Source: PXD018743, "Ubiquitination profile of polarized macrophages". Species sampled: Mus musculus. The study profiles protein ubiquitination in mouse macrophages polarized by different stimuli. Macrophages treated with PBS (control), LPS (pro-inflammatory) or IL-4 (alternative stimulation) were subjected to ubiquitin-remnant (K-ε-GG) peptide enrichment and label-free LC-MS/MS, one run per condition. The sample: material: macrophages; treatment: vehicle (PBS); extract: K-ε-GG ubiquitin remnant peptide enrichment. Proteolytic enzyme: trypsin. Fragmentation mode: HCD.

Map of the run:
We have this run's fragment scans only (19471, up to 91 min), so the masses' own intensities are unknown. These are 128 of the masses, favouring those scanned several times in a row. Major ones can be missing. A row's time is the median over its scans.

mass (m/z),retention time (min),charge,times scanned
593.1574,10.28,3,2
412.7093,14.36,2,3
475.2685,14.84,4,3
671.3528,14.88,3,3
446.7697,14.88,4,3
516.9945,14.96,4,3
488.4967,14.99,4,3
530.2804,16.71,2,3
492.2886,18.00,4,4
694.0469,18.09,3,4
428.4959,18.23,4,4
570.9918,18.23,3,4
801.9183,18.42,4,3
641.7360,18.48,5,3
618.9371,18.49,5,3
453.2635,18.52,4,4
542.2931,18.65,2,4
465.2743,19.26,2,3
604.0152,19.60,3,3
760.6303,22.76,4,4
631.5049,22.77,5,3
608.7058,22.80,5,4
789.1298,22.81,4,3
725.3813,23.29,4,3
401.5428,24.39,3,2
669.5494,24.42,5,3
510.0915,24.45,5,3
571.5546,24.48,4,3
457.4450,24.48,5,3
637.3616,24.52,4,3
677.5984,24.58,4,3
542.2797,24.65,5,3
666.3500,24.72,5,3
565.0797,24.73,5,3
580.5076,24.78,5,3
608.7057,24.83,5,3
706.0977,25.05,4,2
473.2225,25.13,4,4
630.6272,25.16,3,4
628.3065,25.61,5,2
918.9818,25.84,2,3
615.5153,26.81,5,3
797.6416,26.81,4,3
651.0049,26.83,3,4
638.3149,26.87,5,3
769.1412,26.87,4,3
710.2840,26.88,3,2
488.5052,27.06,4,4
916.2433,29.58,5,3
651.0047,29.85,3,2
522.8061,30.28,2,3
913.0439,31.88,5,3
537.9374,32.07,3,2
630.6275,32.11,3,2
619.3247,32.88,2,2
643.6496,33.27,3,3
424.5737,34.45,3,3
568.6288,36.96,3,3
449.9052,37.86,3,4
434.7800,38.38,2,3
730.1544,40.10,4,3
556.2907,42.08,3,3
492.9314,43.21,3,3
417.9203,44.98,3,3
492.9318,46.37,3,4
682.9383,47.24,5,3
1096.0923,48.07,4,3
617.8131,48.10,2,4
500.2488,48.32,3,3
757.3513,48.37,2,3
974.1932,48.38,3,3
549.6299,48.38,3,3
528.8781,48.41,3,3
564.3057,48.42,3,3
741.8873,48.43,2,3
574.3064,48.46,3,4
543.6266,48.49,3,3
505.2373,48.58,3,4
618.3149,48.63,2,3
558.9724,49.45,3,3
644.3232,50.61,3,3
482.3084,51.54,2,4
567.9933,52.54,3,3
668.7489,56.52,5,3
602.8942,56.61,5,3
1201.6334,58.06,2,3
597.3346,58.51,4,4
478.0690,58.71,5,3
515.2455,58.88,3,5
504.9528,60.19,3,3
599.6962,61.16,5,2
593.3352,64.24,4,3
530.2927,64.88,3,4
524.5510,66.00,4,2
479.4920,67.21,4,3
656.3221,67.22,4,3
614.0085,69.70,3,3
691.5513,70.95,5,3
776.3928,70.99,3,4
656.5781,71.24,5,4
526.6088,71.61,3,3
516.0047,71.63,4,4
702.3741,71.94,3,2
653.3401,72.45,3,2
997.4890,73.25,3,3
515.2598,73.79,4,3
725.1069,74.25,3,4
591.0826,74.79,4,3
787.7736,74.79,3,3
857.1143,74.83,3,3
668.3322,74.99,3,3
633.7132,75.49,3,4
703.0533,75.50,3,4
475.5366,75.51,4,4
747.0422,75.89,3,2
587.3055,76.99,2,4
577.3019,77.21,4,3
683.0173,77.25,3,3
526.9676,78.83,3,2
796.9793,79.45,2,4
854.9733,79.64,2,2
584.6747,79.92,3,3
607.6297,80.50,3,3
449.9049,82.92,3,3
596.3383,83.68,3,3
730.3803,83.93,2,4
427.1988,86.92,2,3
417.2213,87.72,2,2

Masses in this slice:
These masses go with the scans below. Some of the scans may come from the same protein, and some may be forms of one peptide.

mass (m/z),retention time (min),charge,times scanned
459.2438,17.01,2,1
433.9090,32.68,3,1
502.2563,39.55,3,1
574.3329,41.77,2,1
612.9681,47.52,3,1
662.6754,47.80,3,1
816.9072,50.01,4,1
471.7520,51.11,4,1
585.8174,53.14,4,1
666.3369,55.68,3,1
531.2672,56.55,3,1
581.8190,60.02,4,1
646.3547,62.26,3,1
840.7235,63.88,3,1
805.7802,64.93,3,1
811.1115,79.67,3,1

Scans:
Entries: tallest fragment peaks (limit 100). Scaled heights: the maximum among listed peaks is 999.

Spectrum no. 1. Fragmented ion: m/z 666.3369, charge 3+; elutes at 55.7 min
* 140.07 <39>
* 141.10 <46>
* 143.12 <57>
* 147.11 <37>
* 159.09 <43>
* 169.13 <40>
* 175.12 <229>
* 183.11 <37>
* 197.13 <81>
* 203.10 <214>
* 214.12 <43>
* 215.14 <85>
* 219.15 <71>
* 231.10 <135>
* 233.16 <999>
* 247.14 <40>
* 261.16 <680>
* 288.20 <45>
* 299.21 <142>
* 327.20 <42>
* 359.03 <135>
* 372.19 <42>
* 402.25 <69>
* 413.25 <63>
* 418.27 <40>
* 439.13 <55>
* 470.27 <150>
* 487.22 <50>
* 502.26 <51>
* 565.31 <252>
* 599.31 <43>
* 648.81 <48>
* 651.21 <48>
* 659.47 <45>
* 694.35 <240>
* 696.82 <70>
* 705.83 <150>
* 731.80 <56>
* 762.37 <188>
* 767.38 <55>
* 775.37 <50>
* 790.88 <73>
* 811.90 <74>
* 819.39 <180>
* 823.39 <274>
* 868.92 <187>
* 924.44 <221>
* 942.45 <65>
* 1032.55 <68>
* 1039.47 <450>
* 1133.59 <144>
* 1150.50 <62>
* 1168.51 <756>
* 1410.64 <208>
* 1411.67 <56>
Fragment matches:
* 175.12 = y1+
* 203.10 = int. TE-CO
* 214.12 = int. VGG
* 219.15 = int. FV-CO
* 231.10 = int. TE
* 233.16 = a2+
* 247.14 = int. FV
* 261.16 = b2+
* 288.20 = y2+
* 327.20 = int. VGGI
* 372.19 = int. K(+114.04)E
* 402.25 = y3+
* 413.25 = int. GIK(+114.04)
* 470.27 = int. GGIK(+114.04)
* 487.22 = int. K(+114.04)ED
* 565.31 = y4+
* 694.35 = y5+
* 696.82 = y10-H2O++
* 705.83 = y10++
* 762.37 = y11++
* 790.88 = y12++
* 819.39 = y13++
* 823.39 = y6+
* 868.92 = y14++
* 924.44 = y7+
* 942.45 = y15++
* 1039.47 = y8+
* 1150.50 = y9-H2O+
* 1168.51 = y9+
* 1410.64 = y10+
Peptide candidates: {"IFVGGIK(+114.04)EDTEEYNLR": "99%"}
Protein: Heterogeneous nuclear ribonucleoprotein A3 (Hnrnpa3, Q8BG05)

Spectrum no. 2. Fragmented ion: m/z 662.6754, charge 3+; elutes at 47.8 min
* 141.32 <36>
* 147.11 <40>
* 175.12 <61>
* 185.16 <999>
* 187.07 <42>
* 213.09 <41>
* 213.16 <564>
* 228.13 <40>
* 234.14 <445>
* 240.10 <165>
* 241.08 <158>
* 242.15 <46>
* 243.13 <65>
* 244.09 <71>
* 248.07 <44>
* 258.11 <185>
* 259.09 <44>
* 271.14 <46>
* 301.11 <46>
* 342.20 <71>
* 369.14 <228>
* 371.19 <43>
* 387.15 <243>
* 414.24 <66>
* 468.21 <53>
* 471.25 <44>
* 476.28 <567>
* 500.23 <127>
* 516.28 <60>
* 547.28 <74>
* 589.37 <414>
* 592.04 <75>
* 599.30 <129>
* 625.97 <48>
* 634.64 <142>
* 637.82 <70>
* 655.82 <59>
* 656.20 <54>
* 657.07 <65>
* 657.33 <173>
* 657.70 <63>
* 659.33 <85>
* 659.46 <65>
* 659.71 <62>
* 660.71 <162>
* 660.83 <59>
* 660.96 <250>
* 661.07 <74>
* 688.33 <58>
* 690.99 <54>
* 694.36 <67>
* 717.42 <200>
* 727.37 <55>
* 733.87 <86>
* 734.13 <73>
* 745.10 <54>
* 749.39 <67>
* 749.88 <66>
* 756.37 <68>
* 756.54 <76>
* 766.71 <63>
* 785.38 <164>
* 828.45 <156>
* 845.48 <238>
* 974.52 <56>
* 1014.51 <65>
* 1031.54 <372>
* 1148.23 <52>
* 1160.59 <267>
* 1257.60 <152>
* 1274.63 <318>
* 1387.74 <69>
Fragment matches:
* 147.11 = y1+
* 185.16 = a2+
* 187.07 = int. EG
* 213.16 = b2+
* 228.13 = int. IN
* 234.14 = y2+
* 240.10 = int. EQ-H2O
* 241.08 = int. EE-H2O
* 242.15 = int. QI
* 243.13 = int. LE
* 244.09 = int. NE
* 258.11 = int. EQ
* 259.09 = int. EE
* 301.11 = int. NEG
* 342.20 = b3+
* 369.14 = int. EEQ-H2O
* 371.19 = int. EQI
* 387.15 = int. EEQ
* 414.24 = y6-H2O++
* 471.25 = b4+
* 476.28 = y3+
* 500.23 = int. LEEQ
* 516.28 = y8++
* 589.37 = y4+
* 599.30 = b5+
* 637.82 = y10++
* 694.36 = y11++
* 717.42 = y5+
* 749.39 = y12-H2O++
* 749.88 = y12-NH3++
* 828.45 = y6-NH3+
* 845.48 = y6+
* 974.52 = y7+
* 1014.51 = y8-NH3+
* 1031.54 = y8+
* 1160.59 = y9+
* 1257.60 = y10-NH3+
* 1274.63 = y10+
Peptide candidates: {"VLEEQINEGEQQLK(+114.04)SK": "99%"}
Protein: Sorting nexin-4 (Snx4, Q91YJ2)

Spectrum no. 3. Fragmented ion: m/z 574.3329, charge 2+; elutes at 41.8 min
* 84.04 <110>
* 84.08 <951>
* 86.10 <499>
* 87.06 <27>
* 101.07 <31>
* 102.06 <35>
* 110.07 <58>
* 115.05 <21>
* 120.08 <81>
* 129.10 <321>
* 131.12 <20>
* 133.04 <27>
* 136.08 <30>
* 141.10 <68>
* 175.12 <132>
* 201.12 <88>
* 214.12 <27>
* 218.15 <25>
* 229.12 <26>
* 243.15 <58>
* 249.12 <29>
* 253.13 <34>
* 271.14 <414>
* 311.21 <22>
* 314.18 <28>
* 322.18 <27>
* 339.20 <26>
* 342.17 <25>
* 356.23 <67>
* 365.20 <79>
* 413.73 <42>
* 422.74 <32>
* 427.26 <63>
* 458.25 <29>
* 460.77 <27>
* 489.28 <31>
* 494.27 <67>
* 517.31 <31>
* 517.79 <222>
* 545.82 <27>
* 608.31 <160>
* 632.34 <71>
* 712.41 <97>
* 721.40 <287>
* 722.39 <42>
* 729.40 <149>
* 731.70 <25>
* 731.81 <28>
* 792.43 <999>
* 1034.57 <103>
Fragment matches:
* 86.10 = imm L/I
* 87.06 = imm N
* 120.08 = imm F
* 175.12 = y1+
* 249.12 = int. TF
* 314.18 = int. K(+114.04)A
* 322.18 = y2+
* 339.20 = b2-NH3+
* 356.23 = b2+
* 427.26 = b3+
* 494.27 = y4+
* 517.79 = y8++
* 608.31 = y5+
* 721.40 = y6+
* 792.43 = y7+
* 1034.57 = y8+
Peptide candidates: {"LK(+114.04)ALNATFR": "99%"}
Protein: Sorting nexin-4 (Snx4, Q91YJ2)

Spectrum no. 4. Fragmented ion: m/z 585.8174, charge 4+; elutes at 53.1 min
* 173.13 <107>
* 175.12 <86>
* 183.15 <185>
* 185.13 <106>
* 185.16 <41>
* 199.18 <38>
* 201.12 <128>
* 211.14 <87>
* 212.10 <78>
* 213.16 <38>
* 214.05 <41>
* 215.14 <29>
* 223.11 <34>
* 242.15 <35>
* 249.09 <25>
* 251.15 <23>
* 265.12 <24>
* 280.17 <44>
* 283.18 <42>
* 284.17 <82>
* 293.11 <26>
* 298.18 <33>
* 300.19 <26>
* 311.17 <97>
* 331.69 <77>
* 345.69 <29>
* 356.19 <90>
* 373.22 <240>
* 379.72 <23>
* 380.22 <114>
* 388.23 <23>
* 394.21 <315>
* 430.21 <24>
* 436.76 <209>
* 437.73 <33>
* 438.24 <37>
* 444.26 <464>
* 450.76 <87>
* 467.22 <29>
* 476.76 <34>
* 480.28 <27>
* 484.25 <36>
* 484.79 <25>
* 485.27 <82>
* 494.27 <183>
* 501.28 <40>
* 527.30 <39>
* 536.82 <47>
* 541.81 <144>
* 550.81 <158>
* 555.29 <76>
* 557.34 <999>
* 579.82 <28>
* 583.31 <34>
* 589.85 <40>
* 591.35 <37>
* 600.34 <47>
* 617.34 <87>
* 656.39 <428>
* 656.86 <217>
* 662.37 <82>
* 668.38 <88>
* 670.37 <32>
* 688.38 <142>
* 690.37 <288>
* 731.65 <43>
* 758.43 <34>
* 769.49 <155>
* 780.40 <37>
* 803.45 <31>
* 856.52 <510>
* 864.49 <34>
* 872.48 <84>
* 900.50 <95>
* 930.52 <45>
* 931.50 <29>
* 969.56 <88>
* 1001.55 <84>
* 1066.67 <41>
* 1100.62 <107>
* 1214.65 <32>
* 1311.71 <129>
Fragment matches:
* 185.13 = b2+
* 242.15 = b3+
* 284.17 = y2+
* 501.28 = y8++
* 550.81 = y9++
* 555.29 = b6+
* 617.34 = y5+
* 668.38 = b7+
* 688.38 = y6+
* 780.40 = y14++
* 864.49 = b9-H2O+
* 930.52 = y7+
* 1001.55 = y8+
* 1100.62 = y9+
* 1311.71 = y12+
Peptide candidates: {"AIGAQNLLTM(+15.99)PGGVAK(+114.04)AGYLHK": "99%"}
Protein: SH3 domain-binding protein 2 (Sh3bp2, Q06649)

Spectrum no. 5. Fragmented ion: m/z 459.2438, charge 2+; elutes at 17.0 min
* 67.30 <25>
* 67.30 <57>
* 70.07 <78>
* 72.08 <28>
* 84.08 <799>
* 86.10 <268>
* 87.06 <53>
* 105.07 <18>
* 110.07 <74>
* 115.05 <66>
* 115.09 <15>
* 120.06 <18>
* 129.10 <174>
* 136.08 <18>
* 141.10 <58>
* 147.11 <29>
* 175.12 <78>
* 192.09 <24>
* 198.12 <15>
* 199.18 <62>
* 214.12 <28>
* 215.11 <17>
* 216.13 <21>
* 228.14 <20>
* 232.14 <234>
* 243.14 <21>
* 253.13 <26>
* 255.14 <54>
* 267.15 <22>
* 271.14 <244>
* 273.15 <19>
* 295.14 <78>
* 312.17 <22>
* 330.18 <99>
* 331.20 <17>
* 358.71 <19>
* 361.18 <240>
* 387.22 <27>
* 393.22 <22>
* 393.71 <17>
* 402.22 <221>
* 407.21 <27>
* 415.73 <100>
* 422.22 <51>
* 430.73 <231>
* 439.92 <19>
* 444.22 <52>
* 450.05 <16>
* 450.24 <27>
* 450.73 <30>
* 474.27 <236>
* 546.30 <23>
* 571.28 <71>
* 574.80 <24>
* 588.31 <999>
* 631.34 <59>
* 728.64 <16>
Fragment matches:
* 86.10 = imm L/I
* 87.06 = imm N
* 175.12 = y1+
* 215.11 = y2-NH3+
* 228.14 = int. NL
* 232.14 = y2+
* 312.17 = b2-H2O+
* 330.18 = b2+
* 361.18 = y3+
* 407.21 = y6-NH3++
* 415.73 = y6++
* 444.22 = b3+
* 450.24 = parent-H2O++
* 450.73 = parent-NH3++
* 474.27 = y4+
* 571.28 = y5-NH3+
* 588.31 = y5+
Peptide candidates: {"SK(+114.04)NLEGR": "99%"}
Protein: Sorting nexin-4 (Snx4, Q91YJ2)

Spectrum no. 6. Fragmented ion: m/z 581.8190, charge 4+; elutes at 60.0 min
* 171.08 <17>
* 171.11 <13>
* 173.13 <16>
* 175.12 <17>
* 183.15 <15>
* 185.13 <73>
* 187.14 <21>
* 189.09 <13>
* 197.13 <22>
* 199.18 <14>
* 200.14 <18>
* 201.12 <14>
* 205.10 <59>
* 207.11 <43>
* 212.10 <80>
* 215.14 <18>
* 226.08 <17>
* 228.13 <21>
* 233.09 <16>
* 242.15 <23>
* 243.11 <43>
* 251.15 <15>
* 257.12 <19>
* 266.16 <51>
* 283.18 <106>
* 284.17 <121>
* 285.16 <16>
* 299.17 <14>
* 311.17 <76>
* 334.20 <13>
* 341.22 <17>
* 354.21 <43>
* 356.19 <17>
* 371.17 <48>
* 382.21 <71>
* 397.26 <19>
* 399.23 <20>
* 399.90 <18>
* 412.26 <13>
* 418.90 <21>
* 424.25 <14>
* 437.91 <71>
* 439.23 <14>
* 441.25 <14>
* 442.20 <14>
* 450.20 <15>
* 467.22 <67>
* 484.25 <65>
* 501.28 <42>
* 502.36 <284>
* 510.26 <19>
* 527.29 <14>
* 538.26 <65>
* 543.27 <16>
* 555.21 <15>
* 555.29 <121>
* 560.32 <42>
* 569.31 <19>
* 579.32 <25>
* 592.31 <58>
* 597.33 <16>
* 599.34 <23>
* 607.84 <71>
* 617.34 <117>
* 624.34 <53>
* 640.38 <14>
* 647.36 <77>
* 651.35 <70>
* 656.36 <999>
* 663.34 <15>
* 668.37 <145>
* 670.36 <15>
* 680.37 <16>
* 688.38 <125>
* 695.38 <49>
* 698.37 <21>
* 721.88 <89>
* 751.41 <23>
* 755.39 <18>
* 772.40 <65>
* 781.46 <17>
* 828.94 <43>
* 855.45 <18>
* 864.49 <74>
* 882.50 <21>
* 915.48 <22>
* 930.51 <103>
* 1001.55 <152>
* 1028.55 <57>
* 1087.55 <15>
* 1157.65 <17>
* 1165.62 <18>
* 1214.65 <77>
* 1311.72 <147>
Relative to scan 4, the neutral mass is about 15.99 Da lighter. Shared peaks include scan 4's b7+, y2+, y5+, y6+, y7+, y8+, y8++ and y12+. Shifted by that mass, divided by the ion's charge: scan 4's y14++ to 772.40.
Fragment matches:
* 171.11 = int. IG
* 185.13 = b2+
* 187.14 = int. LT-CO
* 197.13 = int. LT-H2O
* 200.14 = int. NL-CO
* 205.10 = int. TM-CO
* 212.10 = int. PGG
* 215.14 = int. LT
* 228.13 = int. NL
* 233.09 = int. TM
* 242.15 = b3+
* 243.11 = int. QN
* 251.15 = int. LH
* 257.12 = int. GAQ
* 266.16 = y2-H2O+
* 284.17 = y2+
* 285.16 = int. GGVA
* 311.17 = int. PGGV
* 341.22 = int. NLL
* 356.19 = int. QNL
* 371.17 = int. GAQN
* 382.21 = int. PGGVA
* 397.26 = y3+
* 437.91 = y12+++
* 441.25 = b5+
* 501.28 = y8++
* 527.29 = a6+
* 538.26 = b6-NH3+
* 555.29 = b6+
* 560.32 = y4+
* 579.32 = y10++
* 607.84 = y11++
* 617.34 = y5+
* 624.34 = int. PGGVAK(+114.04)
* 640.38 = a7+
* 651.35 = b7-NH3+
* 656.36 = y12++
* 668.37 = b7+
* 688.38 = y6+
* 721.88 = y13++
* 772.40 = y14++
* 781.46 = b8+
* 828.94 = y15++
* 864.49 = b9-H2O+
* 882.50 = b9+
* 930.51 = y7+
* 1001.55 = y8+
* 1157.65 = y10+
* 1214.65 = y11+
* 1311.72 = y12+
Peptide candidates: {"AIGAQNLLTMPGGVAK(+114.04)AGYLHK": "99%"}
Protein: SH3 domain-binding protein 2 (Sh3bp2, Q06649)

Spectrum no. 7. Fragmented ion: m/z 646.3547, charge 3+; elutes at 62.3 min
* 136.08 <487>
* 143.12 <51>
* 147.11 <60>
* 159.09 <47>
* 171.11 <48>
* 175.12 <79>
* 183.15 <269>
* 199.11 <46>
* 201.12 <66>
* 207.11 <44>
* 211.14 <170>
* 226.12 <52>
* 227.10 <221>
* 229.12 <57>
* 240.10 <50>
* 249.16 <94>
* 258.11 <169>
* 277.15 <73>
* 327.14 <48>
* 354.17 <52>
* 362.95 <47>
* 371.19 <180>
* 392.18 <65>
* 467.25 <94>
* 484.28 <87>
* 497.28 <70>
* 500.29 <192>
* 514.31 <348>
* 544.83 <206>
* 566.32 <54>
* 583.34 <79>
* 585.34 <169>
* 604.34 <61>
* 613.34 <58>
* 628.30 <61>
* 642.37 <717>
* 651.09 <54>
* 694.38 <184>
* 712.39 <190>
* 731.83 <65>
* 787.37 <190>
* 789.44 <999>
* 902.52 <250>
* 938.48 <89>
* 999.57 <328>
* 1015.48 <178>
Fragment matches:
* 175.12 = y1+
* 183.15 = int. PL-CO
* 199.11 = int. EP-CO
* 201.12 = int. VE-CO
* 211.14 = int. PL
* 226.12 = int. GAP
* 227.10 = int. EP
* 229.12 = int. VE
* 240.10 = b2-H2O+
* 258.11 = b2+
* 354.17 = b3-NH3+
* 371.19 = b3+
* 467.25 = b4-NH3+
* 484.28 = b4+
* 497.28 = y3-NH3+
* 500.29 = y8++
* 514.31 = y3+
* 566.32 = b5-NH3+
* 583.34 = b5+
* 585.34 = y4+
* 604.34 = y10-H2O++
* 613.34 = y10++
* 642.37 = y5+
* 694.38 = b6-H2O+
* 712.39 = b6+
* 789.44 = y6+
* 902.52 = y7+
* 938.48 = b8+
* 999.57 = y8+
Peptide candidates: {"QEILVEPEPLFGAPK(+114.04)R": "99%"}
Protein: UBX domain-containing protein 7 (Ubxn7, G5E8R8)

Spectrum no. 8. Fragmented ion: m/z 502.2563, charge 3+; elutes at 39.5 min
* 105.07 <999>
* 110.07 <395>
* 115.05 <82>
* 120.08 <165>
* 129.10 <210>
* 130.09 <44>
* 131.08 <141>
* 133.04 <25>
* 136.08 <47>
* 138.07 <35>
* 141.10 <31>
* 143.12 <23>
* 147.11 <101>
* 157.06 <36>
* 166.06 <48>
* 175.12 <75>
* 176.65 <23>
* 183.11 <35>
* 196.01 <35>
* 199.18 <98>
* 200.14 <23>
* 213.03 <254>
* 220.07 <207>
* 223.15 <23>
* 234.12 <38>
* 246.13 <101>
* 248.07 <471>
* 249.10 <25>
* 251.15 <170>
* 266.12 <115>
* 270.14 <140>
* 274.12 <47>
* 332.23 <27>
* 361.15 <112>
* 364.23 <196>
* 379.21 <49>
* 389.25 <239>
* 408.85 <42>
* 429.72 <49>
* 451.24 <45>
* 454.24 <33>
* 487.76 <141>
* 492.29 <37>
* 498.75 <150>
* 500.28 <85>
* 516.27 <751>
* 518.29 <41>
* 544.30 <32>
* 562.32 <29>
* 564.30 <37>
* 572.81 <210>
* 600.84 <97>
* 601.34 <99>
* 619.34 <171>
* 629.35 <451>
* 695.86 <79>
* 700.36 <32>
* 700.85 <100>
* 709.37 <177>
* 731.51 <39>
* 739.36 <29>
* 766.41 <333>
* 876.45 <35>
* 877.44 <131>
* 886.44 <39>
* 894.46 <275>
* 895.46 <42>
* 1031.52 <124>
Fragment matches:
* 110.07 = imm H
* 120.08 = imm F
* 129.10 = y1-H2O+
* 130.09 = y1-NH3+
* 133.04 = imm C(cam)
* 147.11 = y1+
* 220.07 = a2+
* 223.15 = int. LH-CO
* 246.13 = int. C(+57.02)L-CO
* 248.07 = b2+
* 251.15 = int. LH
* 266.12 = int. HQ
* 274.12 = int. C(+57.02)L
* 361.15 = b3+
* 364.23 = int. LLH
* 379.21 = int. LHQ
* 389.25 = y2+
* 492.29 = int. LLHQ
* 500.28 = y3-H2O+
* 516.27 = y7++
* 518.29 = y3+
* 564.30 = y8-NH3++
* 572.81 = y8++
* 601.34 = y4-H2O+
* 619.34 = y4+
* 629.35 = y9++
* 700.36 = y10-H2O++
* 700.85 = y10-NH3++
* 709.37 = y10++
* 739.36 = b6+
* 766.41 = y5+
* 876.45 = y6-H2O+
* 877.44 = y6-NH3+
* 894.46 = y6+
* 1031.52 = y7+
Peptide candidates: {"SC(+57.02)LLHQFTEK(+114.04)K": "99%"}
Protein: Ras-related protein Rab-14 (Rab14, Q91V41)

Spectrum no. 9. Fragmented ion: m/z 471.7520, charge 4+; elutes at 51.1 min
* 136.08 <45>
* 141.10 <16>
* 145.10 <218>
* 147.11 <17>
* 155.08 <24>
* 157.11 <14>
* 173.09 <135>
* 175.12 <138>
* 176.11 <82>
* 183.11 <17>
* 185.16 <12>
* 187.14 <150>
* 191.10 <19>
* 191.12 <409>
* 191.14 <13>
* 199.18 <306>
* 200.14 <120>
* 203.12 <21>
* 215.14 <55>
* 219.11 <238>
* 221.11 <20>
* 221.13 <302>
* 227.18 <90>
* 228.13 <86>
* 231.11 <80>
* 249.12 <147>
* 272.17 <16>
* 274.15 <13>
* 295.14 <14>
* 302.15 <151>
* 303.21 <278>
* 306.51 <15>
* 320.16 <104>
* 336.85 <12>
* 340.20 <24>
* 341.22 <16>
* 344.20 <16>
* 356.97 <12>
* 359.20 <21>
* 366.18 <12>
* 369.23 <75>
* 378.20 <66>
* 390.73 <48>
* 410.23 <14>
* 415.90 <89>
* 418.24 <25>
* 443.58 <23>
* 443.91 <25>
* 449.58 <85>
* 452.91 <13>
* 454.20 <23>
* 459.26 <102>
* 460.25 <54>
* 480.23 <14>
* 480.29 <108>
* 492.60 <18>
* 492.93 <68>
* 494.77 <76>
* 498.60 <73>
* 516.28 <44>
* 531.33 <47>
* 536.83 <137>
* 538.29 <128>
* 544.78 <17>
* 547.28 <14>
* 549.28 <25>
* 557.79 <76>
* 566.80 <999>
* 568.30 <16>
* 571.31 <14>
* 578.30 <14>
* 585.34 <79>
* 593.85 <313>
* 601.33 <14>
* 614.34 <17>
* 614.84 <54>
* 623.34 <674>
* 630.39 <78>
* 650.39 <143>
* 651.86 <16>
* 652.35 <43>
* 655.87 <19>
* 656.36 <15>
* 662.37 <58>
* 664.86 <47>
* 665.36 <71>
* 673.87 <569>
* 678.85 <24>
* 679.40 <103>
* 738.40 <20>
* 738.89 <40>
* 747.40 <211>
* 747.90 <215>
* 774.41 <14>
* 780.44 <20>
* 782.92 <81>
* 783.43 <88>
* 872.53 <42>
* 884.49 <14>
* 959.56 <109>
Fragment matches:
* 145.10 = a2+
* 155.08 = b2-H2O+
* 157.11 = y1-H2O+
* 173.09 = b2+
* 175.12 = y1+
* 187.14 = int. TL-CO
* 191.12 = int. FA-CO
* 215.14 = int. TL
* 219.11 = int. FA
* 221.13 = int. TF-CO
* 231.11 = int. TF-H2O
* 249.12 = int. TF
* 272.17 = y2+
* 302.15 = b3-H2O+
* 306.51 = y8+++
* 320.16 = b3+
* 340.20 = y6++
* 359.20 = y10+++
* 369.23 = y3+
* 378.20 = y11+++
* 390.73 = y7++
* 415.90 = y12+++
* 449.58 = y13+++
* 459.26 = y8++
* 494.77 = y9++
* 498.60 = y14+++
* 538.29 = y10++
* 557.79 = y11-H2O++
* 566.80 = y11++
* 571.31 = y16+++
* 614.34 = y12-H2O++
* 614.84 = y12-NH3++
* 623.34 = y12++
* 662.37 = y6-NH3+
* 664.86 = y13-H2O++
* 665.36 = y13-NH3++
* 673.87 = y13++
* 679.40 = y6+
* 738.40 = y14-H2O++
* 738.89 = y14-NH3++
* 747.40 = y14++
* 747.90 = y14++ M+1
* 774.41 = y15-NH3++
* 780.44 = y7+
* 782.92 = y15++
* 783.43 = y15++ M+1
Peptide candidates: {"ATFAFTLGSAHTPGRPPR": "99%"}
Protein: Myotubularin-related protein 5 (Sbf1, Q6ZPE2)

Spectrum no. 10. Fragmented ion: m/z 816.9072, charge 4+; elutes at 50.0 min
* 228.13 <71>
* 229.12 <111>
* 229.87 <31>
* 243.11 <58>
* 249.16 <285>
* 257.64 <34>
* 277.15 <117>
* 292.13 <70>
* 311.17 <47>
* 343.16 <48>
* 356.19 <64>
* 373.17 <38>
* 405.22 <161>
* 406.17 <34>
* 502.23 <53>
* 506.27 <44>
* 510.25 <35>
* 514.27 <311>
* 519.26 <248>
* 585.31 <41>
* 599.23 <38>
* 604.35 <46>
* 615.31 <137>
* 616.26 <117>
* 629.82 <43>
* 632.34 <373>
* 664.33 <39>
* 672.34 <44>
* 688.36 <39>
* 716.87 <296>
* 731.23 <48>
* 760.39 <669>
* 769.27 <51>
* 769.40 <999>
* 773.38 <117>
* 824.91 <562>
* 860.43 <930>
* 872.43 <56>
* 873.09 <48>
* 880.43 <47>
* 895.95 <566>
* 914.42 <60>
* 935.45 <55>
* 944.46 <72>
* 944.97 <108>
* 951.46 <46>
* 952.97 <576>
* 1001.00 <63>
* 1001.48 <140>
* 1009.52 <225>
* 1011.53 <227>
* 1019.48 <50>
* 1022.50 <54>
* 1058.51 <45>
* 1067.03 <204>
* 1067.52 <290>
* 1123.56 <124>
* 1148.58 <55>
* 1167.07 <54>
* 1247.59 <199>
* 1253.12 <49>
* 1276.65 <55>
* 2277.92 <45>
Fragment matches:
* 228.13 = int. NI
* 229.12 = int. LD
* 243.11 = int. QN
* 249.16 = a2+
* 277.15 = b2+
* 292.13 = int. YQ
* 343.16 = int. DLN
* 356.19 = int. QNI
* 373.17 = int. DGSL
* 405.22 = b3+
* 406.17 = int. YQN
* 502.23 = b4-NH3+
* 506.27 = y9++
* 514.27 = y5+
* 519.26 = b4+
* 585.31 = y6+
* 604.35 = a5+
* 615.31 = b5-NH3+
* 629.82 = y11-H2O++
* 632.34 = b5+
* 672.34 = y7+
* 688.36 = y12++
* 716.87 = y13++
* 760.39 = b6+
* 769.40 = y8+
* 824.91 = y15++
* 860.43 = y16++
* 895.95 = y17++
* 944.46 = y18-NH3++
* 952.97 = y18++
* 1001.00 = y19-NH3++
* 1001.48 = b9-H2O+
* 1011.53 = y9+
* 1019.48 = b9+
* 1058.51 = y20-NH3++
* 1067.03 = y20++
* 1123.56 = y21++
* 1247.59 = b11+
* 1276.65 = y11+
Peptide candidates: {"IYQNIQDGSLDLNAAESGVQHK(+114.04)PSAPQGGR": "99%"}
Protein: Ras-related protein Rab-14 (Rab14, Q91V41)

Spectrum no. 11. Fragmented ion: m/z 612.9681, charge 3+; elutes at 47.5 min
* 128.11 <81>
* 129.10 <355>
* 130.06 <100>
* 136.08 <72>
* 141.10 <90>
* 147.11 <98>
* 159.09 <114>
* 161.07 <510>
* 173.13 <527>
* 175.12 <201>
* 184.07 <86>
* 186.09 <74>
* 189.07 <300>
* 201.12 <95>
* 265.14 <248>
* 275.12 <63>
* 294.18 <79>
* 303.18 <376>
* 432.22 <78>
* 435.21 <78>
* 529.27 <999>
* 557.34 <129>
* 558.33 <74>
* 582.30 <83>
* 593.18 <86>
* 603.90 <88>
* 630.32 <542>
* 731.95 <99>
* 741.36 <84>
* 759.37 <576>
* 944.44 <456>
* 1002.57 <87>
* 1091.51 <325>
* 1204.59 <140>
Fragment matches:
* 161.07 = a2+
* 175.12 = y1+
* 186.09 = int. GQ
* 189.07 = b2+
* 265.14 = y4++
* 303.18 = y2+
* 432.22 = y3+
* 435.21 = y7-H2O++
* 529.27 = y4+
* 630.32 = y5+
* 741.36 = y6-H2O+
* 759.37 = y6+
* 944.44 = y8+
* 1091.51 = y9+
* 1204.59 = y10+
Peptide candidates: {"GMTTK(+114.04)LFGQETPEQR": "99%"}
Protein: Sorting nexin-4 (Snx4, Q91YJ2)

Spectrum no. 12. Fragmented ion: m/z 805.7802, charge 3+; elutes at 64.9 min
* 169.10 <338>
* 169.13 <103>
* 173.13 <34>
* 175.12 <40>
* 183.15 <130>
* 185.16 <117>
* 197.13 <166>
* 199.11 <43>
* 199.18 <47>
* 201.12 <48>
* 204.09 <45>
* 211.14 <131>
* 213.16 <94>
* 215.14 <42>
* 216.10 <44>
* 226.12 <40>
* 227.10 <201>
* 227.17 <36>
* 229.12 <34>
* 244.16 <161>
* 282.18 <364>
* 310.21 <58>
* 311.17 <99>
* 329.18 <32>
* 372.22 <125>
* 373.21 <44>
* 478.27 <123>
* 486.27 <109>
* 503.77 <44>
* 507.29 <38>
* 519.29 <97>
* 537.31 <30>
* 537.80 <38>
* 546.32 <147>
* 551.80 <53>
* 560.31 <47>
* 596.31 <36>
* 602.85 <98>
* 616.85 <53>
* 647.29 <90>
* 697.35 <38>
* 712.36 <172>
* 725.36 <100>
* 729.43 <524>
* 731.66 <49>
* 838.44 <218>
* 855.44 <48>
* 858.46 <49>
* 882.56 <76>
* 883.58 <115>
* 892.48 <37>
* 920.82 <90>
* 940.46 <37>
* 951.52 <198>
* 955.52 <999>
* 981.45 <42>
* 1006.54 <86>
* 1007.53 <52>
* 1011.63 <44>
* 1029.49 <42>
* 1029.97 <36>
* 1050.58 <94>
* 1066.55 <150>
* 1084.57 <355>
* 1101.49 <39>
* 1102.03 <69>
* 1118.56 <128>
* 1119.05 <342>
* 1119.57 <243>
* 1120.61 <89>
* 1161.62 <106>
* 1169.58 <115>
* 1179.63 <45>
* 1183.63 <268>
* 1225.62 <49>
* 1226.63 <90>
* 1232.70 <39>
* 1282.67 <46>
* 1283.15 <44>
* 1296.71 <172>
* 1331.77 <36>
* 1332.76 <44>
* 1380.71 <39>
Fragment matches:
* 169.10 = b2+
* 183.15 = int. PI-CO
* 185.16 = int. LV-CO
* 199.11 = int. EP-CO
* 199.18 = int. IL-CO
* 201.12 = int. VE-CO
* 211.14 = int. PI
* 213.16 = int. LV
* 226.12 = int. PQ
* 227.10 = int. EP
* 227.17 = int. IL
* 229.12 = int. VE
* 244.16 = y2+
* 282.18 = b3+
* 372.22 = y4+
* 478.27 = y9++
* 486.27 = int. PLFGA
* 503.77 = b8++
* 507.29 = b5+
* 519.29 = y5+
* 560.31 = b9++
* 596.31 = int. PQK(+114.04)Q
* 616.85 = b10++
* 725.36 = int. PQK(+114.04)QE
* 729.43 = y7+
* 838.44 = int. PQK(+114.04)QEI
* 858.46 = y8+
* 892.48 = b15++
* 955.52 = y9+
* 1066.55 = y10-H2O+
* 1084.57 = y10+
* 1183.63 = y11+
* 1232.70 = b10+
* 1296.71 = y12+
* 1331.77 = b11+
Peptide candidates: {"APIPQK(+114.04)QEILVEPEPLFGAPK": "99%"}
Protein: UBX domain-containing protein 7 (Ubxn7, G5E8R8)

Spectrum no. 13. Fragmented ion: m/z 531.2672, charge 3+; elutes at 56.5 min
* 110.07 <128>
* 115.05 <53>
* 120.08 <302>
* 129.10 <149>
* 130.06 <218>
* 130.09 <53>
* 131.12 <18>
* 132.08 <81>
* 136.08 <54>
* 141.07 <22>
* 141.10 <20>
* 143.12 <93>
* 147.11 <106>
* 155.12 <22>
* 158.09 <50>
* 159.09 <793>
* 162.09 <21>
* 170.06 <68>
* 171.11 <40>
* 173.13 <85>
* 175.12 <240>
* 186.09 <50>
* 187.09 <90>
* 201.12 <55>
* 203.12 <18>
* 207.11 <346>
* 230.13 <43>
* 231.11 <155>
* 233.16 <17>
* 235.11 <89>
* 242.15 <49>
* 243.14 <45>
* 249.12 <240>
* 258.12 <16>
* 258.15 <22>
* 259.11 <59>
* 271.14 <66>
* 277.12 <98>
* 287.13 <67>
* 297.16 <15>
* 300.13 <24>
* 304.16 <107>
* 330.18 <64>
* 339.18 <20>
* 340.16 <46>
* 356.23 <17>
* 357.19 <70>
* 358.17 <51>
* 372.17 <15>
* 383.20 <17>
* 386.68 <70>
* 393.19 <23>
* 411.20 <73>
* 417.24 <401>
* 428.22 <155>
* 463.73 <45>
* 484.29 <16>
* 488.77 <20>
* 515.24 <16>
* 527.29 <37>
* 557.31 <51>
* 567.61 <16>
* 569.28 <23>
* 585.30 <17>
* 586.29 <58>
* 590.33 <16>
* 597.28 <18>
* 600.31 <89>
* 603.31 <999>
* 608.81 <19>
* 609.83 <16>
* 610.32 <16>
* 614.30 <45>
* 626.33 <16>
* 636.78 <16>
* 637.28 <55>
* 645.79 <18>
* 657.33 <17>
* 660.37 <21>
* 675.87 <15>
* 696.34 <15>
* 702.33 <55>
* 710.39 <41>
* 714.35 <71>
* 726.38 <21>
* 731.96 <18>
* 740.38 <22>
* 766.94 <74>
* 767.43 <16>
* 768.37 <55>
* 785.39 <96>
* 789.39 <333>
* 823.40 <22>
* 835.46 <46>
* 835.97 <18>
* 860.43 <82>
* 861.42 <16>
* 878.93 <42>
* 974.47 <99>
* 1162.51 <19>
Fragment matches:
* 120.08 = imm F
* 158.09 = y1-NH3+
* 159.09 = imm W
* 175.12 = y1+
* 186.09 = int. NA
* 230.13 = int. AW-CO
* 249.12 = a2+
* 258.12 = int. AW
* 259.11 = b2-H2O+
* 277.12 = b2+
* 287.13 = y2-NH3+
* 304.16 = y2+
* 357.19 = int. K(+114.04)N
* 358.17 = b3-H2O+
* 372.17 = int. NAW
* 386.68 = y6-NH3++
* 417.24 = y3+
* 428.22 = int. K(+114.04)NA
* 515.24 = y4-NH3+
* 527.29 = int. VK(+114.04)NA
* 585.30 = y5-H2O+
* 586.29 = y5-NH3+
* 600.31 = b4-H2O+
* 603.31 = y5+
* 608.81 = y9++
* 714.35 = b5-H2O+
* 785.39 = b6-H2O+
* 789.39 = y6+
* 860.43 = y7+
* 974.47 = y8+
Peptide candidates: {"EFVK(+114.04)NAWADIER": "99%"}
Protein: Sorting nexin-4 (Snx4, Q91YJ2)

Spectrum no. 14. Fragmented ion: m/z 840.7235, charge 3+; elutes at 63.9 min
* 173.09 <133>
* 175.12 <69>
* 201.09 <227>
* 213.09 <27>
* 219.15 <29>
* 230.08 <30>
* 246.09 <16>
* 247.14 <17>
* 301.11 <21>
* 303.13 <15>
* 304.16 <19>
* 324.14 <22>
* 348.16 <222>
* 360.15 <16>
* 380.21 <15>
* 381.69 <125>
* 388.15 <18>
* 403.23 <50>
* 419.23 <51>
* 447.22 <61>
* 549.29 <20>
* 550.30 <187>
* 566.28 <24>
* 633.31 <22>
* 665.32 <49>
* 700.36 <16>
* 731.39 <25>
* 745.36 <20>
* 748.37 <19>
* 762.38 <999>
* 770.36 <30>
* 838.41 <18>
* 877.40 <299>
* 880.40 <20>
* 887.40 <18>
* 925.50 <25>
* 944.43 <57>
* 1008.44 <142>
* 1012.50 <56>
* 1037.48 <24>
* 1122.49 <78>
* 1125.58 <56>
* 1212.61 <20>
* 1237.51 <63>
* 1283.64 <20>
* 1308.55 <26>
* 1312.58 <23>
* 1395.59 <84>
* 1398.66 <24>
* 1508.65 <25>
Fragment matches:
* 173.09 = a2+
* 175.12 = y1+
* 201.09 = b2+
* 213.09 = int. DP
* 219.15 = int. FV-CO
* 230.08 = int. DN
* 246.09 = int. NM
* 247.14 = int. FV
* 301.11 = int. ADN
* 304.16 = y2+
* 324.14 = int. WH
* 348.16 = b3+
* 360.15 = int. PDF
* 380.21 = int. HK(+114.04)
* 381.69 = y6++
* 388.15 = int. SADN
* 403.23 = y3+
* 419.23 = a4+
* 447.22 = b4+
* 550.30 = y4+
* 566.28 = int. WHK(+114.04)
* 633.31 = b5+
* 665.32 = y5+
* 745.36 = y6-NH3+
* 762.38 = y6+
* 770.36 = b6+
* 877.40 = y7+
* 944.43 = y15++
* 1008.44 = y8+
* 1012.50 = b7+
* 1037.48 = y16++
* 1122.49 = y9+
* 1125.58 = b8+
* 1212.61 = b9+
* 1237.51 = y10+
* 1283.64 = b10+
* 1308.55 = y11+
* 1395.59 = y12+
* 1398.66 = b11+
* 1508.65 = y13+
Peptide candidates: {"AEFVWHK(+114.04)LSADNMDPDFVER": "99%"}
Protein: Sorting nexin-4 (Snx4, Q91YJ2)

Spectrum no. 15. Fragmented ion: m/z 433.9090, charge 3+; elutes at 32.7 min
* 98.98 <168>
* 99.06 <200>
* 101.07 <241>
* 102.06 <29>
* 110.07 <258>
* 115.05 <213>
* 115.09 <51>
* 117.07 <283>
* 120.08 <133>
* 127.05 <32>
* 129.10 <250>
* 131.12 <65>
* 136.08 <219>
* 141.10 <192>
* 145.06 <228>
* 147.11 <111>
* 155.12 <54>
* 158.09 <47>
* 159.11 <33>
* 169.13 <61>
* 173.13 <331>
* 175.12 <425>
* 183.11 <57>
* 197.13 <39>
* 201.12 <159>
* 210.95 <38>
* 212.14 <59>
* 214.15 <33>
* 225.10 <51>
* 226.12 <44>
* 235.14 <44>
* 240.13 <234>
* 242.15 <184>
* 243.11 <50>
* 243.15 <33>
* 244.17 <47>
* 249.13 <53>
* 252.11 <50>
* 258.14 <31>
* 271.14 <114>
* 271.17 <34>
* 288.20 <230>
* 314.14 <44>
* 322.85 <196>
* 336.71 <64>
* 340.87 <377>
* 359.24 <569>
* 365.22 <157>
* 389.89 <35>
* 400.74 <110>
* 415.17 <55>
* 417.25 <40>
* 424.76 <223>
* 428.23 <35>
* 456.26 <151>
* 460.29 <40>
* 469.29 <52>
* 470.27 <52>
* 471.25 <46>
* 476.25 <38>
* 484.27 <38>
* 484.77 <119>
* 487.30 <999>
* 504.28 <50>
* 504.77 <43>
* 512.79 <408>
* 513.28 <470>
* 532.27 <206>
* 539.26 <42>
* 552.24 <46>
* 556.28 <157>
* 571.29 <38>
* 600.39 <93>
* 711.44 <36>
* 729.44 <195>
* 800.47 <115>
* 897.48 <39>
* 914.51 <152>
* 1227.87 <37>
Fragment matches:
* 101.07 = imm Q
* 117.07 = a2+
* 127.05 = b2-H2O+
* 145.06 = b2+
* 158.09 = y1-NH3+
* 173.13 = int. SI-CO
* 175.12 = y1+
* 183.11 = int. SI-H2O
* 201.12 = int. SI
* 214.15 = int. IQ-CO
* 240.13 = b3-H2O+
* 242.15 = int. IQ
* 243.11 = int. QN
* 258.14 = b3+
* 271.17 = y2-NH3+
* 288.20 = y2+
* 314.14 = int. QNA
* 359.24 = y3+
* 365.22 = y5++
* 400.74 = y6++
* 428.23 = parent-NH3+++
* 469.29 = y4-H2O+
* 470.27 = y4-NH3+
* 487.30 = y4+
* 513.28 = y8-NH3++
* 556.28 = int. QNAK(+114.04)
* 571.29 = b6+
* 729.44 = y5+
* 800.47 = y6+
* 897.48 = y7-NH3+
* 914.51 = y7+
Peptide candidates: {"GSIQNAK(+114.04)QALR": "99%"}
Protein: Pecanex-like protein 1 (Pcnx1, Q9QYC1) (or a close relative)

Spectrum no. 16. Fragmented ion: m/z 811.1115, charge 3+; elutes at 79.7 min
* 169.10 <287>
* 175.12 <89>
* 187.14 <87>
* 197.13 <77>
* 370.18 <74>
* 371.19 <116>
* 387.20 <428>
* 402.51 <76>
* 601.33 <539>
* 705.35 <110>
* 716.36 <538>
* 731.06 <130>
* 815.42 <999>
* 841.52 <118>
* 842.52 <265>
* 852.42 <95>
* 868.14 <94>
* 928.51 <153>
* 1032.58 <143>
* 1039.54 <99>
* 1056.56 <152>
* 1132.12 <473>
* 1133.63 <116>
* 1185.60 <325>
Fragment matches:
* 169.10 = b2+
* 175.12 = y1+
* 370.18 = y3-NH3+
* 371.19 = int. IEQ
* 387.20 = y3+
* 601.33 = y5+
* 716.36 = y6+
* 815.42 = y7+
* 928.51 = y8+
* 1032.58 = b10+
* 1039.54 = y9-NH3+
* 1056.56 = y9+
* 1132.12 = y20++
* 1133.63 = b11+
* 1185.60 = y10+
Peptide candidates: {"APPPTAK(+114.04)GVVTIEQIVDTLPDR": "99%"}
Protein: Polyunsaturated fatty acid 5-lipoxygenase (Alox5, P48999)

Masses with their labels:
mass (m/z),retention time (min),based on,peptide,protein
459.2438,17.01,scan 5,SK(+114.04)NLEGR,Snx4
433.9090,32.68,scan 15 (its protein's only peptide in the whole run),GSIQNAK(+114.04)QALR,Pcnx1 (or a close relative) (rests on one peptide)
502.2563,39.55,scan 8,SC(+57.02)LLHQFTEK(+114.04)K,Rab14
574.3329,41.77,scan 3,LK(+114.04)ALNATFR,Snx4
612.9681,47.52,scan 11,GMTTK(+114.04)LFGQETPEQR,Snx4
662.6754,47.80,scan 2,VLEEQINEGEQQLK(+114.04)SK,Snx4
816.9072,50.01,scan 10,IYQNIQDGSLDLNAAESGVQHK(+114.04)PSAPQGGR,Rab14
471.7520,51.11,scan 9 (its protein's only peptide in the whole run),ATFAFTLGSAHTPGRPPR,Sbf1 (rests on one peptide)
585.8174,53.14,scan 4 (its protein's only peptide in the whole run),AIGAQNLLTM(+15.99)PGGVAK(+114.04)AGYLHK,Sh3bp2 (rests on one peptide)
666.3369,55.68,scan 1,IFVGGIK(+114.04)EDTEEYNLR,Hnrnpa3
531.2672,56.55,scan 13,EFVK(+114.04)NAWADIER,Snx4
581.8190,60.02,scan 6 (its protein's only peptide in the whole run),AIGAQNLLTMPGGVAK(+114.04)AGYLHK,Sh3bp2 (rests on one peptide)
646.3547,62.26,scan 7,QEILVEPEPLFGAPK(+114.04)R,Ubxn7
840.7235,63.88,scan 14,AEFVWHK(+114.04)LSADNMDPDFVER,Snx4
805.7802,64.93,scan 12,APIPQK(+114.04)QEILVEPEPLFGAPK,Ubxn7
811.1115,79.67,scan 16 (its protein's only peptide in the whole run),APPPTAK(+114.04)GVVTIEQIVDTLPDR,Alox5 (rests on one peptide)

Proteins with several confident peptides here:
- Scans 2, 3, 5, 11, 13 and 14: 6 peptides of Sorting nexin-4 (Snx4, Q91YJ2). These scans cover residues 134-153, 204-212, 357-371 and 377-409 of its 450 residues.
- Scans 7 and 12: 2 peptides of UBX domain-containing protein 7 (Ubxn7, G5E8R8). These scans cover residues 79-100 of its 489 residues.
- Scans 8 and 10: 2 peptides of Ras-related protein Rab-14 (Rab14, Q91V41). These scans cover residues 25-35 and 172-201 of its 215 residues.